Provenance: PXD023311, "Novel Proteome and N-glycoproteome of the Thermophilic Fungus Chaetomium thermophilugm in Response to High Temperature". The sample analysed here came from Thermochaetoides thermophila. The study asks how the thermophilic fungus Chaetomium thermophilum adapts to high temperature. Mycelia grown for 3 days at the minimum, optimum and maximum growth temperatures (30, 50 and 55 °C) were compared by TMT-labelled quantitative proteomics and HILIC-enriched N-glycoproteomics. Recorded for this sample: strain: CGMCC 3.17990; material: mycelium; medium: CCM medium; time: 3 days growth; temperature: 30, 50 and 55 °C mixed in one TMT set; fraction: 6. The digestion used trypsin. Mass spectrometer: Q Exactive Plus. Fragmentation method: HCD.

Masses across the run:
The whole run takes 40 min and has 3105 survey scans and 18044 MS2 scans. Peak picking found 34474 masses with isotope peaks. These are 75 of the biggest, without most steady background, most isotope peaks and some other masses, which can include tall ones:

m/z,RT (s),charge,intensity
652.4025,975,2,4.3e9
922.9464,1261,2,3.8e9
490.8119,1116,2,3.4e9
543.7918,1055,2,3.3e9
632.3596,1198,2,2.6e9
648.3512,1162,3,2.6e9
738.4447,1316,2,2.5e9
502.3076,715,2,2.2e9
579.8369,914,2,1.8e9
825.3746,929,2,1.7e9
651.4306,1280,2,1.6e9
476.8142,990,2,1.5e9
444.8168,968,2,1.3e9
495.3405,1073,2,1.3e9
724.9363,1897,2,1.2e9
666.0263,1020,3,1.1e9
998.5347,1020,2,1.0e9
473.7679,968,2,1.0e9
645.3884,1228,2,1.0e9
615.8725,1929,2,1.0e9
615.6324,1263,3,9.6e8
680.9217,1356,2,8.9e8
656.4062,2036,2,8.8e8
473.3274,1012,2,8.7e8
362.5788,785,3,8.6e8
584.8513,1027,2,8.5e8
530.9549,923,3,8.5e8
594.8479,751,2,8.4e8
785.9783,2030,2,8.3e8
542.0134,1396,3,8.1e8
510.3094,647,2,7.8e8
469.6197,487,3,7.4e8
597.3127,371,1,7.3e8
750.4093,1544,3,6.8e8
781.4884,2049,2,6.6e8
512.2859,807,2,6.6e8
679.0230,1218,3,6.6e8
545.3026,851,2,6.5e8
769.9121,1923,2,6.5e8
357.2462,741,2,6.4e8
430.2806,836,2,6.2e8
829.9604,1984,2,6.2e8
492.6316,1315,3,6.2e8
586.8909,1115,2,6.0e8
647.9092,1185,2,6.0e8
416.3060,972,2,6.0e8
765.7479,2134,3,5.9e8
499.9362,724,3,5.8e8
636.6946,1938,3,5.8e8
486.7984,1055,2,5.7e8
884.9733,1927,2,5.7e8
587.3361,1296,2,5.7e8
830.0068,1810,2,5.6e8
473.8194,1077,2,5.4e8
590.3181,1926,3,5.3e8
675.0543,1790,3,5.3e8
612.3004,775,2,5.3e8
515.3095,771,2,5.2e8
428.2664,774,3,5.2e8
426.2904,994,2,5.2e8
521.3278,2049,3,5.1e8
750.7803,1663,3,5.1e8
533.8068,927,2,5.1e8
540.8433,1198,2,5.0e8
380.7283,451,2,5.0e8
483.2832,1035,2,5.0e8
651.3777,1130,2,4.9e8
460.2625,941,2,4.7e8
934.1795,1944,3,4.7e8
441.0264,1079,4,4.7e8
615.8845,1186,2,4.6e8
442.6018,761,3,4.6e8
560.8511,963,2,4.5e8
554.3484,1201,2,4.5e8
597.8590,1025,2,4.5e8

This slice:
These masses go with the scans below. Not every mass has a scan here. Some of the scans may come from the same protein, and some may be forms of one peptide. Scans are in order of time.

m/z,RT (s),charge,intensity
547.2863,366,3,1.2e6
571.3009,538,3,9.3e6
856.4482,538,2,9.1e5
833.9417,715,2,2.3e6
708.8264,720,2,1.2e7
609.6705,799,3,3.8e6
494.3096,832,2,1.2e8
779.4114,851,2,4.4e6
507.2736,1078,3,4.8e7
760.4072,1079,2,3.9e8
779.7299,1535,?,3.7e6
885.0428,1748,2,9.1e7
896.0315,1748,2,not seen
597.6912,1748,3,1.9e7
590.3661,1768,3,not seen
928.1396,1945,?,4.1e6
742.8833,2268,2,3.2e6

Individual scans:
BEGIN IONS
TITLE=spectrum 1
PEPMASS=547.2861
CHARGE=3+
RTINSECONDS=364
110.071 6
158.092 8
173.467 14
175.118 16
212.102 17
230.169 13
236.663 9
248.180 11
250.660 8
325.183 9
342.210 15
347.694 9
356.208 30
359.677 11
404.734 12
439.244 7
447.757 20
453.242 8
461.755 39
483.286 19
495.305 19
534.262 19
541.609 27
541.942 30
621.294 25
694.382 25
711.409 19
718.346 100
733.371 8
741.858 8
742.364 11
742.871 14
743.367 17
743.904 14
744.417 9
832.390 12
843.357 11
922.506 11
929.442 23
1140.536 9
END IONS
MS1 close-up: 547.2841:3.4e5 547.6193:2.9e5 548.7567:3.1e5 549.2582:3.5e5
Peak annotations: {"y(1)": 175.12, "y(6)": 534.26, "y(7)": 621.29, "y(8)": 718.35, "y(8)++": 359.68, "y(9)": 832.39, "y(10)": 929.44, "y(12)": 1140.54, "b(2)++": 250.66, "b(4)": 711.41, "b(4)++": 356.21, "b(5)++": 404.73, "b(6)": 922.51, "b(6)++": 461.76, "b(13)++": 733.37, "y(1)-NH3": 158.09, "b(2)-NH3": 483.29, "b(4)-NH3": 694.38, "b(4)-NH3++": 347.69, "b(6)-NH3++": 453.24, "p-NH3+++": 541.61, "internal NP": 212.10, "intact tag": 230.17, "p-NH3+++ isotope": 541.94}
Match: [TMT6plex]-RNPNPNPSGSTGGR, near certain, 99%
Protein: 2,4-dienoyl-CoA reductase [(3E)-enoyl-CoA-producing] (CTHT_0030520, G0S3T0, Chaetomium thermophilum)

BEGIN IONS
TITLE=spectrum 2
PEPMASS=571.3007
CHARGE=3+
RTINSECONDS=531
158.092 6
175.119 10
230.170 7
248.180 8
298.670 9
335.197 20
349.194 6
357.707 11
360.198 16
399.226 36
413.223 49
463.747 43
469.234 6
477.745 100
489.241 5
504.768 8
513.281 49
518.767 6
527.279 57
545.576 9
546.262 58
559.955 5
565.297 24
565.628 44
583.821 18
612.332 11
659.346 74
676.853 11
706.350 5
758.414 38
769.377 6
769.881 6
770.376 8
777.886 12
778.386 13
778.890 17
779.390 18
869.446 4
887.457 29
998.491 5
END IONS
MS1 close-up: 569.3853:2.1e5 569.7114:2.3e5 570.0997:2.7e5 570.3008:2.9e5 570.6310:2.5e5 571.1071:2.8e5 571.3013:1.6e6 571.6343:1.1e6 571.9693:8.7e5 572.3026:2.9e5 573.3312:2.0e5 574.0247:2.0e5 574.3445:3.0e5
Peak annotations: {"y(1)": 175.12, "y(3)": 360.20, "y(4)": 489.24, "y(5)": 546.26, "y(6)": 659.35, "y(7)": 758.41, "y(8)": 887.46, "y(12)++": 706.35, "b(3)++": 298.67, "b(4)++": 349.19, "b(5)++": 413.22, "b(6)++": 477.75, "b(7)++": 527.28, "b(8)++": 583.82, "b(9)++": 612.33, "b(10)++": 676.85, "y(1)-NH3": 158.09, "y(8)-H2O": 869.45, "y(9)-NH3": 998.49, "b(6)-NH3++": 469.23, "b(7)-NH3++": 518.77, "p-H2O+++": 565.30, "p-NH3+++": 565.63, "internal EVLG": 399.23, "intact tag": 230.17}
Match: [TMT6plex]-ATH[Carbamidomethyl]TQEVLGEQGR, likely, 75%; none of these, long shot, 25%
Protein: 40S ribosomal protein S3 (CTHT_0026360, G0S6I7, Chaetomium thermophilum), if the peptide is right

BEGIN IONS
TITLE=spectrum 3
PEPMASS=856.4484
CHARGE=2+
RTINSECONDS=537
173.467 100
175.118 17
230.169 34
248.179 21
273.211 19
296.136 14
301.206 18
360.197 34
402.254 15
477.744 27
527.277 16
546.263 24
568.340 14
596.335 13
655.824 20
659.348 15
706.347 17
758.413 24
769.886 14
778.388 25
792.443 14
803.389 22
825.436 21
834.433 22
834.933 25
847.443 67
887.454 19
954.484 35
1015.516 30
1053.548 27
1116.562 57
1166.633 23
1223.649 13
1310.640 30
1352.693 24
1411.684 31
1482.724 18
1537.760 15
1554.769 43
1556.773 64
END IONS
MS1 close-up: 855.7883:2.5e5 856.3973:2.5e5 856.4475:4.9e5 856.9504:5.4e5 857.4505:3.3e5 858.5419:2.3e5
Peak annotations: {"y(1)": 175.12, "y(3)": 360.20, "y(5)": 546.26, "y(6)": 659.35, "y(7)": 758.41, "y(8)": 887.45, "y(9)": 1015.52, "y(10)": 1116.56, "y(11)": 1310.64, "y(11)++": 655.82, "y(12)": 1411.68, "y(12)++": 706.35, "b(1)": 301.21, "b(2)": 402.25, "b(3)": 596.34, "b(5)": 825.44, "b(6)": 954.48, "b(6)++": 477.74, "b(7)": 1053.55, "b(7)++": 527.28, "b(8)": 1166.63, "b(9)": 1223.65, "b(10)": 1352.69, "b(12)": 1537.76, "a(1)": 273.21, "a(3)": 568.34, "p-H2O++": 847.44, "internal TH[Carbamidomethyl]": 296.14, "intact tag": 230.17}
Match: [TMT6plex]-ATH[Carbamidomethyl]TQEVLGEQGR, very likely, 90%
Protein: 40S ribosomal protein S3 (CTHT_0026360, G0S6I7, Chaetomium thermophilum)

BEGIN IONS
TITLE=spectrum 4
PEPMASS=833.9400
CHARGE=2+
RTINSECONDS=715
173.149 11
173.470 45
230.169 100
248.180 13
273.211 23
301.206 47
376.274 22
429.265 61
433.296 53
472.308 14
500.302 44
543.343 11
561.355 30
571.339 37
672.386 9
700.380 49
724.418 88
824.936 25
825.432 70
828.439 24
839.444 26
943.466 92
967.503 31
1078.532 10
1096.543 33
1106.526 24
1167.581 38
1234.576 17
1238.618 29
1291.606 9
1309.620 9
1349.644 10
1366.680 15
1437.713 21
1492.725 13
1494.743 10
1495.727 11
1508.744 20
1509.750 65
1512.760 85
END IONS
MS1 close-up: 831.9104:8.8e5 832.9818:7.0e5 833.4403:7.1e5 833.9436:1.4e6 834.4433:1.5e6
Peak annotations: {"y(1)": 376.27, "y(2)": 433.30, "y(3)": 561.36, "y(4)": 724.42, "y(5)": 839.44, "y(6)": 967.50, "y(7)": 1096.54, "y(8)": 1167.58, "y(9)": 1238.62, "y(10)": 1366.68, "b(1)": 301.21, "b(2)": 429.27, "b(3)": 500.30, "b(4)": 571.34, "b(5)": 700.38, "b(6)": 828.44, "b(7)": 943.47, "b(8)": 1106.53, "b(9)": 1234.58, "b(10)": 1291.61, "y(3)-H2O": 543.34, "y(7)-H2O": 1078.53, "y(10)-NH3": 1349.64, "a(1)": 273.21, "a(3)": 472.31, "a(5)": 672.39, "p-H2O++": 824.94, "p-NH3++": 825.43, "intact tag": 230.17}
Match: [TMT6plex]-AQAAEQDYQGK[TMT6plex], near certain, 99%
Protein: Putative GTPase-activating protein (CTHT_0014700, G0S1T0, Chaetomium thermophilum)

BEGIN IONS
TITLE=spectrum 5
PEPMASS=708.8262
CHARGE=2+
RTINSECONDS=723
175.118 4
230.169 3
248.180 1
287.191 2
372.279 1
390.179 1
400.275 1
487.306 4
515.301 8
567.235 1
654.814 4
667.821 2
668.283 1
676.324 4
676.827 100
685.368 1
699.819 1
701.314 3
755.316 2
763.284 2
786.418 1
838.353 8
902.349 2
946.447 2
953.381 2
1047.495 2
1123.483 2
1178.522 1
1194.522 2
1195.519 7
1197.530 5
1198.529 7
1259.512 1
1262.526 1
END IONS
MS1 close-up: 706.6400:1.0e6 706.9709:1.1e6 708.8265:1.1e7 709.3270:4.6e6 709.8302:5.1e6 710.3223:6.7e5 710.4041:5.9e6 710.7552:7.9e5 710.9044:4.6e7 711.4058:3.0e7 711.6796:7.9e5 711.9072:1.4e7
Peak annotations: {"y(1)": 175.12, "y(4)": 567.24, "y(5)": 668.28, "y(6)": 755.32, "y(7)": 902.35, "b(1)": 287.19, "b(2)": 400.28, "b(3)": 515.30, "y(3)-NH3": 390.18, "y(7)-CH4SO": 838.35, "y(8)-CH4SO": 953.38, "b(5)-CH4SO": 685.37, "b(6)-CH4SO": 786.42, "b(7)-CH4SO": 946.45, "b(8)-CH4SO": 1047.50, "a(2)": 372.28, "a(3)": 487.31, "p-CH4SO++": 676.83, "p-H2O++": 699.82, "intact tag": 230.17}
Match: [TMT6plex]-GLDM[Oxidation]STC[Carbamidomethyl]TMR, very likely, 90%
Protein: Rab GDP dissociation inhibitor (CTHT_0029670, G0S8F2, Chaetomium thermophilum)

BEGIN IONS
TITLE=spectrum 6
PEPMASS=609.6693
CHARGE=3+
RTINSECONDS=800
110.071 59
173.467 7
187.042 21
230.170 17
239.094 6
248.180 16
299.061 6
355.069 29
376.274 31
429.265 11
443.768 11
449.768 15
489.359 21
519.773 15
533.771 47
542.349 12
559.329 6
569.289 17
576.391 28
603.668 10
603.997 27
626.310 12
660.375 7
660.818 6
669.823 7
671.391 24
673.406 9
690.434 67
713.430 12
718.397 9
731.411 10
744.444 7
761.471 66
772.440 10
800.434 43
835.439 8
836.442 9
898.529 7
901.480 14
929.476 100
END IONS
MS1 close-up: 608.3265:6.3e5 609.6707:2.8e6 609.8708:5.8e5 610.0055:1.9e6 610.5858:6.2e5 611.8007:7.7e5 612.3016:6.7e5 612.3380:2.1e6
Peak annotations: {"y(1)": 376.27, "y(2)": 489.36, "y(3)": 576.39, "y(4)": 690.43, "y(5)": 761.47, "y(6)": 898.53, "y(6)++": 449.77, "b(2)": 429.27, "b(3)": 542.35, "b(4)": 671.39, "b(5)": 800.43, "b(6)": 929.48, "b(7)++": 533.77, "b(8)++": 569.29, "b(9)++": 626.31, "b(10)++": 669.82, "y(4)-NH3": 673.41, "y(5)-NH3": 744.44, "b(10)-H2O++": 660.82, "a(5)": 772.44, "a(6)": 901.48, "p-H2O+++": 603.67, "p-NH3+++": 604.00, "immonium H": 110.07, "intact tag": 230.17}
Match: [TMT6plex]-AQLEEEHANSLK[TMT6plex], near certain, 99%
Protein: Putative GTPase-activating protein (CTHT_0014700, G0S1T0, Chaetomium thermophilum)

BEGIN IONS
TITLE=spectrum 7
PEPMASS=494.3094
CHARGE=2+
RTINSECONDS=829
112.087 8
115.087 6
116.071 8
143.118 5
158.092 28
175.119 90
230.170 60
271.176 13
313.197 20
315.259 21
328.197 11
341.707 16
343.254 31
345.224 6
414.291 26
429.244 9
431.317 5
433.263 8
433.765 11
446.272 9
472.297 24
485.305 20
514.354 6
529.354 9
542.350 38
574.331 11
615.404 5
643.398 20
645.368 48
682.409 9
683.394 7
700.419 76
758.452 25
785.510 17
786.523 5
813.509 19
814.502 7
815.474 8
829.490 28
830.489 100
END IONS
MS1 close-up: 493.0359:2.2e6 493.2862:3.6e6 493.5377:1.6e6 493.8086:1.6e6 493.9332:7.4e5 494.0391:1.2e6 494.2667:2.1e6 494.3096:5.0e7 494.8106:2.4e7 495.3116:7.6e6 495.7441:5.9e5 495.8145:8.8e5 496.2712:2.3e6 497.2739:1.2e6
Peak annotations: {"y(1)": 175.12, "y(3)": 345.22, "y(4)": 446.27, "y(5)": 574.33, "y(6)": 645.37, "b(1)": 343.25, "b(2)": 414.29, "b(3)": 542.35, "b(4)": 643.40, "b(5)": 700.42, "b(6)": 813.51, "y(1)-NH3": 158.09, "y(2)-NH3": 271.18, "y(3)-NH3": 328.20, "y(4)-NH3": 429.24, "b(5)-H2O": 682.41, "b(5)-NH3": 683.39, "a(1)": 315.26, "a(3)": 514.35, "a(4)": 615.40, "a(6)": 785.51, "p-H2O++": 485.31, "immonium R-NH3": 112.09, "intact tag": 230.17}
Match: [TMT6plex]-LAQTGLR, near certain, 99%
Protein: hydroxymethylglutaryl-CoA lyase (CTHT_0015700, G0S221, Chaetomium thermophilum)

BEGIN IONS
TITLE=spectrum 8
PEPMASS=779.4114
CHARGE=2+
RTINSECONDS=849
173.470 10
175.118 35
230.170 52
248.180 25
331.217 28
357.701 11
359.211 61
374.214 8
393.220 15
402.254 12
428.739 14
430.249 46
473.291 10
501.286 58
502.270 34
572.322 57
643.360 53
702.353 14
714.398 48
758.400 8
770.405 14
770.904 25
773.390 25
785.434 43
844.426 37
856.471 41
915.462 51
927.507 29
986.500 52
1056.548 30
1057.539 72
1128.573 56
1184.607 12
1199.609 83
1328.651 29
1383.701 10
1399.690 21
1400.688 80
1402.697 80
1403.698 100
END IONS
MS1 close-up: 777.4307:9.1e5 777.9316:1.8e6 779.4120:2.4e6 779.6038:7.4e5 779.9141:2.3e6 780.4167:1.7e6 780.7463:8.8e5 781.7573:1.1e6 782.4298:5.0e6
Peak annotations: {"y(1)": 175.12, "y(3)": 374.21, "y(4)": 502.27, "y(6)": 702.35, "y(7)": 773.39, "y(8)": 844.43, "y(9)": 915.46, "y(10)": 986.50, "y(11)": 1057.54, "y(12)": 1128.57, "y(13)": 1199.61, "b(1)": 359.21, "b(2)": 430.25, "b(3)": 501.29, "b(4)": 572.32, "b(5)": 643.36, "b(6)": 714.40, "b(7)": 785.43, "b(8)": 856.47, "b(9)": 927.51, "b(10)": 1056.55, "b(11)": 1184.61, "b(13)": 1383.70, "a(1)": 331.22, "a(2)": 402.25, "a(3)": 473.29, "p-H2O++": 770.41, "p-NH3++": 770.90, "intact tag": 230.17}
Match: [TMT6plex]-EAAAAAAAAEQQAR, near certain, 99%
Protein: UAS domain-containing protein (CTHT_0011650, G0S0Y2, Chaetomium thermophilum)

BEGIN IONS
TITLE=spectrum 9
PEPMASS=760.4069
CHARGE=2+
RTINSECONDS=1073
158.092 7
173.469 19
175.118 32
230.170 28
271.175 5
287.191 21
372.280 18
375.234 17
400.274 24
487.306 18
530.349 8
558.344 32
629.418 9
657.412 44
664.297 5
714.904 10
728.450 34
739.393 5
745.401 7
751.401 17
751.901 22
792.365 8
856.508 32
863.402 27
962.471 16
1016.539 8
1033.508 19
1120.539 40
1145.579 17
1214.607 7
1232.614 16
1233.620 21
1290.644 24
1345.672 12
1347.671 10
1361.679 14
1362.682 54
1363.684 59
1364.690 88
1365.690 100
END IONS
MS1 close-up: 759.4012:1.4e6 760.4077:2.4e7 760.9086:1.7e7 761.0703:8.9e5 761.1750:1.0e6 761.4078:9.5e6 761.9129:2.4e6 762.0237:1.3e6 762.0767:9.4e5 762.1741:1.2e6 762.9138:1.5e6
Peak annotations: {"y(1)": 175.12, "y(3)": 375.23, "y(6)": 792.37, "y(7)": 863.40, "y(8)": 962.47, "y(9)": 1033.51, "y(10)": 1120.54, "y(11)": 1233.62, "b(1)": 287.19, "b(2)": 400.27, "b(3)": 487.31, "b(4)": 558.34, "b(5)": 657.41, "b(6)": 728.45, "b(7)": 856.51, "b(8)": 1016.54, "b(9)": 1145.58, "b(10)": 1232.61, "y(1)-NH3": 158.09, "y(2)-NH3": 271.18, "b(10)-H2O": 1214.61, "a(2)": 372.28, "a(4)": 530.35, "a(5)": 629.42, "p-H2O++": 751.40, "intact tag": 230.17, "p-H2O++ isotope": 751.90}
Match: [TMT6plex]-GLSAVAQC[Carbamidomethyl]ESLR, near certain, 99%
Protein: 40S ribosomal protein S3 (CTHT_0026360, G0S6I7, Chaetomium thermophilum)

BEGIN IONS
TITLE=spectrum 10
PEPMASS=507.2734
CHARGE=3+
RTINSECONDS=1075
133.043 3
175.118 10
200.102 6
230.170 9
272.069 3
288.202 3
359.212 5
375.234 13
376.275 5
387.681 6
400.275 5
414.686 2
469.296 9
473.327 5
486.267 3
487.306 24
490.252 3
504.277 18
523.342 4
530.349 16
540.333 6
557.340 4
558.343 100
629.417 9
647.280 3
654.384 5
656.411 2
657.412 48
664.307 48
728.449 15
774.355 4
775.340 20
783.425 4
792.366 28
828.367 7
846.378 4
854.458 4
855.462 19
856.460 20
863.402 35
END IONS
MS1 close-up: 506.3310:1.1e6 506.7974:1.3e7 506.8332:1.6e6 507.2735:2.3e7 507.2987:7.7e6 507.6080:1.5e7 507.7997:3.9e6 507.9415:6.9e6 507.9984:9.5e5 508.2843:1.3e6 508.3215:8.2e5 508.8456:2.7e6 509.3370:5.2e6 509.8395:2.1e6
Same neutral mass as scan 9, at another charge and at about the same time. Recurring here: that scan's b(3), b(4), b(5), b(6), y(1), y(3), y(6) and y(7).
Peak annotations: {"y(1)": 175.12, "y(2)": 288.20, "y(3)": 375.23, "y(4)": 504.28, "y(5)": 664.31, "y(6)": 792.37, "y(7)": 863.40, "b(2)": 400.28, "b(3)": 487.31, "b(4)": 558.34, "b(5)": 657.41, "b(6)": 728.45, "y(4)-H2O": 486.27, "y(5)-NH3": 647.28, "y(6)-H2O": 774.36, "y(6)-NH3": 775.34, "y(6)-H2O++": 387.68, "y(7)-NH3": 846.38, "b(3)-H2O": 469.30, "b(4)-H2O": 540.33, "a(4)": 530.35, "a(5)": 629.42, "internal AQ": 200.10, "immonium C(cam)": 133.04, "intact tag": 230.17}
Match: [TMT6plex]-GLSAVAQC[Carbamidomethyl]ESLR, near certain, 99%
Protein: 40S ribosomal protein S3 (CTHT_0026360, G0S6I7, Chaetomium thermophilum)

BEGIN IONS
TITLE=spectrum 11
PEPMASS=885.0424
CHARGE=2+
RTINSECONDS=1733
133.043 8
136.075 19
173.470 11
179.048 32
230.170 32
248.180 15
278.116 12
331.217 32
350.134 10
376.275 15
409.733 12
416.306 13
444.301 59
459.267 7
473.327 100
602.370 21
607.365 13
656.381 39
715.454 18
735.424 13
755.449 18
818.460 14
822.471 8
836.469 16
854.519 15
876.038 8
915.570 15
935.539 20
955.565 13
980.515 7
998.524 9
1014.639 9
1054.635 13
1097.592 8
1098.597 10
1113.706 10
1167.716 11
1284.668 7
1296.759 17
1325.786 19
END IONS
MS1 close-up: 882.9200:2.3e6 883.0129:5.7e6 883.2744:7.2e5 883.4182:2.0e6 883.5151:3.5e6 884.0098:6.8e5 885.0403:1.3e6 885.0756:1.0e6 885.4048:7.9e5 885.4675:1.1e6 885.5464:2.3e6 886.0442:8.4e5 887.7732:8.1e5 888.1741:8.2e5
Peak annotations: {"y(1)": 376.28, "y(2)": 473.33, "y(3)": 602.37, "y(4)": 715.45, "y(6)": 915.57, "y(7)": 1014.64, "y(8)": 1113.71, "y(10)": 1325.79, "b(1)": 331.22, "b(2)": 444.30, "b(4)": 656.38, "b(5)": 755.45, "b(6)": 854.52, "b(7)": 955.57, "b(8)": 1054.64, "b(9)": 1167.72, "b(10)": 1296.76, "a(2)": 416.31, "p-H2O++": 876.04, "intact tag": 230.17}
Match: [TMT6plex]-TLPDVVTVIEPK[TMT6plex], near certain, 99%
Protein: 40S ribosomal protein S3 (CTHT_0026360, G0S6I7, Chaetomium thermophilum)

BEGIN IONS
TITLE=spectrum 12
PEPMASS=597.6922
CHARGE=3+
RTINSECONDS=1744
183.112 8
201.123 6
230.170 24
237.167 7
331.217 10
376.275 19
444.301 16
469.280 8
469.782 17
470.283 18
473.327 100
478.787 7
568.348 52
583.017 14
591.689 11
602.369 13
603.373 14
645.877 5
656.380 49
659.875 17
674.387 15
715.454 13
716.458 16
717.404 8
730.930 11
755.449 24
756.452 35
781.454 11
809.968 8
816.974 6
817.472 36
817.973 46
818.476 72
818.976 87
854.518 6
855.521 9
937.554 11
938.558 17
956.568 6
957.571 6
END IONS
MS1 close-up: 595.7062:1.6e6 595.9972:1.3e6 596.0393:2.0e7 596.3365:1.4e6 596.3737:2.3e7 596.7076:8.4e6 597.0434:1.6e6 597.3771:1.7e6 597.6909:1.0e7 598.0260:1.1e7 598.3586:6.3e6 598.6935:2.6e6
Peak annotations: none
Match: no reliable match

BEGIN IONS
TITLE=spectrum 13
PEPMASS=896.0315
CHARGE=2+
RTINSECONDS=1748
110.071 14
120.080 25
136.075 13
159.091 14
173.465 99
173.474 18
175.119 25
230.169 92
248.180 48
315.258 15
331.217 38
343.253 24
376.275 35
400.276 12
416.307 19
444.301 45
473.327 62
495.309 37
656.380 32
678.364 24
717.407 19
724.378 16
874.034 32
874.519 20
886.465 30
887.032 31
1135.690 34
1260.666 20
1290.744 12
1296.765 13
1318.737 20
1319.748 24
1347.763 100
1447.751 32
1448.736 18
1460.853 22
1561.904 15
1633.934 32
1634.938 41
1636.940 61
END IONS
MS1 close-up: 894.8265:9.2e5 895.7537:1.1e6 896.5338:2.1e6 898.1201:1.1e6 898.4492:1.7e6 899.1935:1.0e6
Peak annotations: {"y(1)": 376.28, "y(2)": 473.33, "y(8)": 1135.69, "y(10)": 1347.76, "y(11)": 1460.85, "b(1)": 331.22, "b(2)": 444.30, "b(4)": 656.38, "b(10)": 1318.74, "a(2)": 416.31, "a(10)": 1290.74, "p-H2O++": 887.03, "intact tag": 230.17, "b(10) isotope": 1319.75}
Match: [TMT6plex]-TLPDVVTVIEPK[TMT6plex] with a sodium ion in place of a proton (+21.982 Da); the site is not settled, toss-up, 40%; none of these, toss-up, 60%
Protein: 40S ribosomal protein S3 (CTHT_0026360, G0S6I7, Chaetomium thermophilum), if the peptide is right

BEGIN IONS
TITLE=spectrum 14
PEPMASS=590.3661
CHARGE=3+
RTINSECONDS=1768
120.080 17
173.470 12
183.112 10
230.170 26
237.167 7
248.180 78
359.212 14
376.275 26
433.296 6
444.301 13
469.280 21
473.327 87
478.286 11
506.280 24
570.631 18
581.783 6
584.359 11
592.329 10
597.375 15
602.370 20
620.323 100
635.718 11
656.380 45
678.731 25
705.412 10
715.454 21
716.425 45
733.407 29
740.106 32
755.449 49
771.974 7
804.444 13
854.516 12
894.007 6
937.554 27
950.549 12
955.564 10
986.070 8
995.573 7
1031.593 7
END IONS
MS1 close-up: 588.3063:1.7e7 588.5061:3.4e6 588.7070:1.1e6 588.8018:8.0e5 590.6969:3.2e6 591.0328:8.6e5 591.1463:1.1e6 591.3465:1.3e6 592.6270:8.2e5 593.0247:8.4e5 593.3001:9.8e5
The same neutral mass as scan 11, at another charge. Shared peaks include that scan's b(4), b(5), b(6), b(7), y(1), y(2), y(3) and y(4).
Peak annotations: {"y(1)": 376.28, "y(2)": 473.33, "y(2)++": 237.17, "y(3)": 602.37, "y(4)": 715.45, "b(2)": 444.30, "b(4)": 656.38, "b(5)": 755.45, "b(6)": 854.52, "b(7)": 955.56, "b(7)-H2O": 937.55, "p-H2O+++": 584.36, "intact tag": 230.17}
Match: [TMT6plex]-TLPDVVTVIEPK[TMT6plex], near certain, 99%
Protein: 40S ribosomal protein S3 (CTHT_0026360, G0S6I7, Chaetomium thermophilum)

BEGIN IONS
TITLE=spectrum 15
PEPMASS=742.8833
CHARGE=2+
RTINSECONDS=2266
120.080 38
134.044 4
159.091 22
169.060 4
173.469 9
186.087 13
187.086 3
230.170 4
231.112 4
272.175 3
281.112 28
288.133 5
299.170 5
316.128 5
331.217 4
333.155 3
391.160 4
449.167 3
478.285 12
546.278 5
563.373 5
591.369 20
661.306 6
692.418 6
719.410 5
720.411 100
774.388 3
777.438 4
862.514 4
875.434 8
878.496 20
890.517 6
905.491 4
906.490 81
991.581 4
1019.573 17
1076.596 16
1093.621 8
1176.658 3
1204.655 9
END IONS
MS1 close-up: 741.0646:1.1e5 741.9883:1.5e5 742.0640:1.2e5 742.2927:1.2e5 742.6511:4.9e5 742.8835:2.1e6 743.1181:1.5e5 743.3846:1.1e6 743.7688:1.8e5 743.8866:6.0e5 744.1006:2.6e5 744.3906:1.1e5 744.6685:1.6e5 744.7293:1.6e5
Peak annotations: {"y(1)": 134.04, "y(2)": 281.11, "b(1)": 331.22, "b(2)": 478.29, "b(3)": 591.37, "b(4)": 720.41, "b(5)": 906.49, "b(6)": 1019.57, "b(7)": 1076.60, "b(8)": 1204.66, "y(3)-H2O": 391.16, "y(4)-NH3": 449.17, "a(3)": 563.37, "a(4)": 692.42, "a(5)": 878.50, "a(6)": 991.58, "a(8)": 1176.66, "internal GQ": 186.09, "internal EW-CO": 288.13, "internal IGQ": 299.17, "internal EW": 316.13, "internal GQF": 333.16, "immonium F": 120.08, "immonium W": 159.09, "intact tag": 230.17}
Match: [TMT6plex]-TFIEWIGQFD, near certain, 99%
Protein: Rab GDP dissociation inhibitor (CTHT_0029670, G0S8F2, Chaetomium thermophilum)

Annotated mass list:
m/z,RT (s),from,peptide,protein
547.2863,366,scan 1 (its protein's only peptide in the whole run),[TMT6plex]-RNPNPNPSGSTGGR,"2,4-dienoyl-CoA reductase [(3E)-enoyl-CoA-producing] (G0S3T0) (rests on one peptide)"
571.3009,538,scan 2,[TMT6plex]-ATH[Carbamidomethyl]TQEVLGEQGR (uncertain),"40S ribosomal protein S3 (G0S6I7), if the peptide is right"
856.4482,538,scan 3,[TMT6plex]-ATH[Carbamidomethyl]TQEVLGEQGR,40S ribosomal protein S3 (G0S6I7)
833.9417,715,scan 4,[TMT6plex]-AQAAEQDYQGK[TMT6plex],Putative GTPase-activating protein (G0S1T0)
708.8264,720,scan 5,[TMT6plex]-GLDM[Oxidation]STC[Carbamidomethyl]TMR,Rab GDP dissociation inhibitor (G0S8F2)
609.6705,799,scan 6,[TMT6plex]-AQLEEEHANSLK[TMT6plex],Putative GTPase-activating protein (G0S1T0)
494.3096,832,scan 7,[TMT6plex]-LAQTGLR,hydroxymethylglutaryl-CoA lyase (G0S221)
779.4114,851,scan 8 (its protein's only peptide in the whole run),[TMT6plex]-EAAAAAAAAEQQAR,UAS domain-containing protein (G0S0Y2) (rests on one peptide)
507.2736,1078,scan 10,[TMT6plex]-GLSAVAQC[Carbamidomethyl]ESLR,40S ribosomal protein S3 (G0S6I7)
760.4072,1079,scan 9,[TMT6plex]-GLSAVAQC[Carbamidomethyl]ESLR,40S ribosomal protein S3 (G0S6I7)
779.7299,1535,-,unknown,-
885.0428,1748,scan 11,[TMT6plex]-TLPDVVTVIEPK[TMT6plex],40S ribosomal protein S3 (G0S6I7)
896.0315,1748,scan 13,[TMT6plex]-TLPDVVTVIEPK[TMT6plex] with a sodium ion in place of a proton (+21.982 Da) (unlocalised) (only a guess),"40S ribosomal protein S3 (G0S6I7), if the peptide is right"
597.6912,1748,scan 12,unknown,-
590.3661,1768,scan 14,[TMT6plex]-TLPDVVTVIEPK[TMT6plex],40S ribosomal protein S3 (G0S6I7)
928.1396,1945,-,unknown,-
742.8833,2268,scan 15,[TMT6plex]-TFIEWIGQFD,Rab GDP dissociation inhibitor (G0S8F2)

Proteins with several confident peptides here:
- Scans 3, 9, 10, 11 and 14: 3 peptides of 40S ribosomal protein S3 (CTHT_0026360, G0S6I7, Chaetomium thermophilum). These scans cover residues 55-67, 98-109 and 206-217 of its 254 residues. Scans 2 and 13 may belong here too.
- Scans 4 and 6: 2 peptides of Putative GTPase-activating protein (CTHT_0014700, G0S1T0, Chaetomium thermophilum). These scans cover residues 75-86 and 220-230 of its 710 residues.
- Scans 5 and 15: 2 peptides of Rab GDP dissociation inhibitor (CTHT_0029670, G0S8F2, Chaetomium thermophilum). These scans cover residues 152-161 and 170-179 of its 465 residues.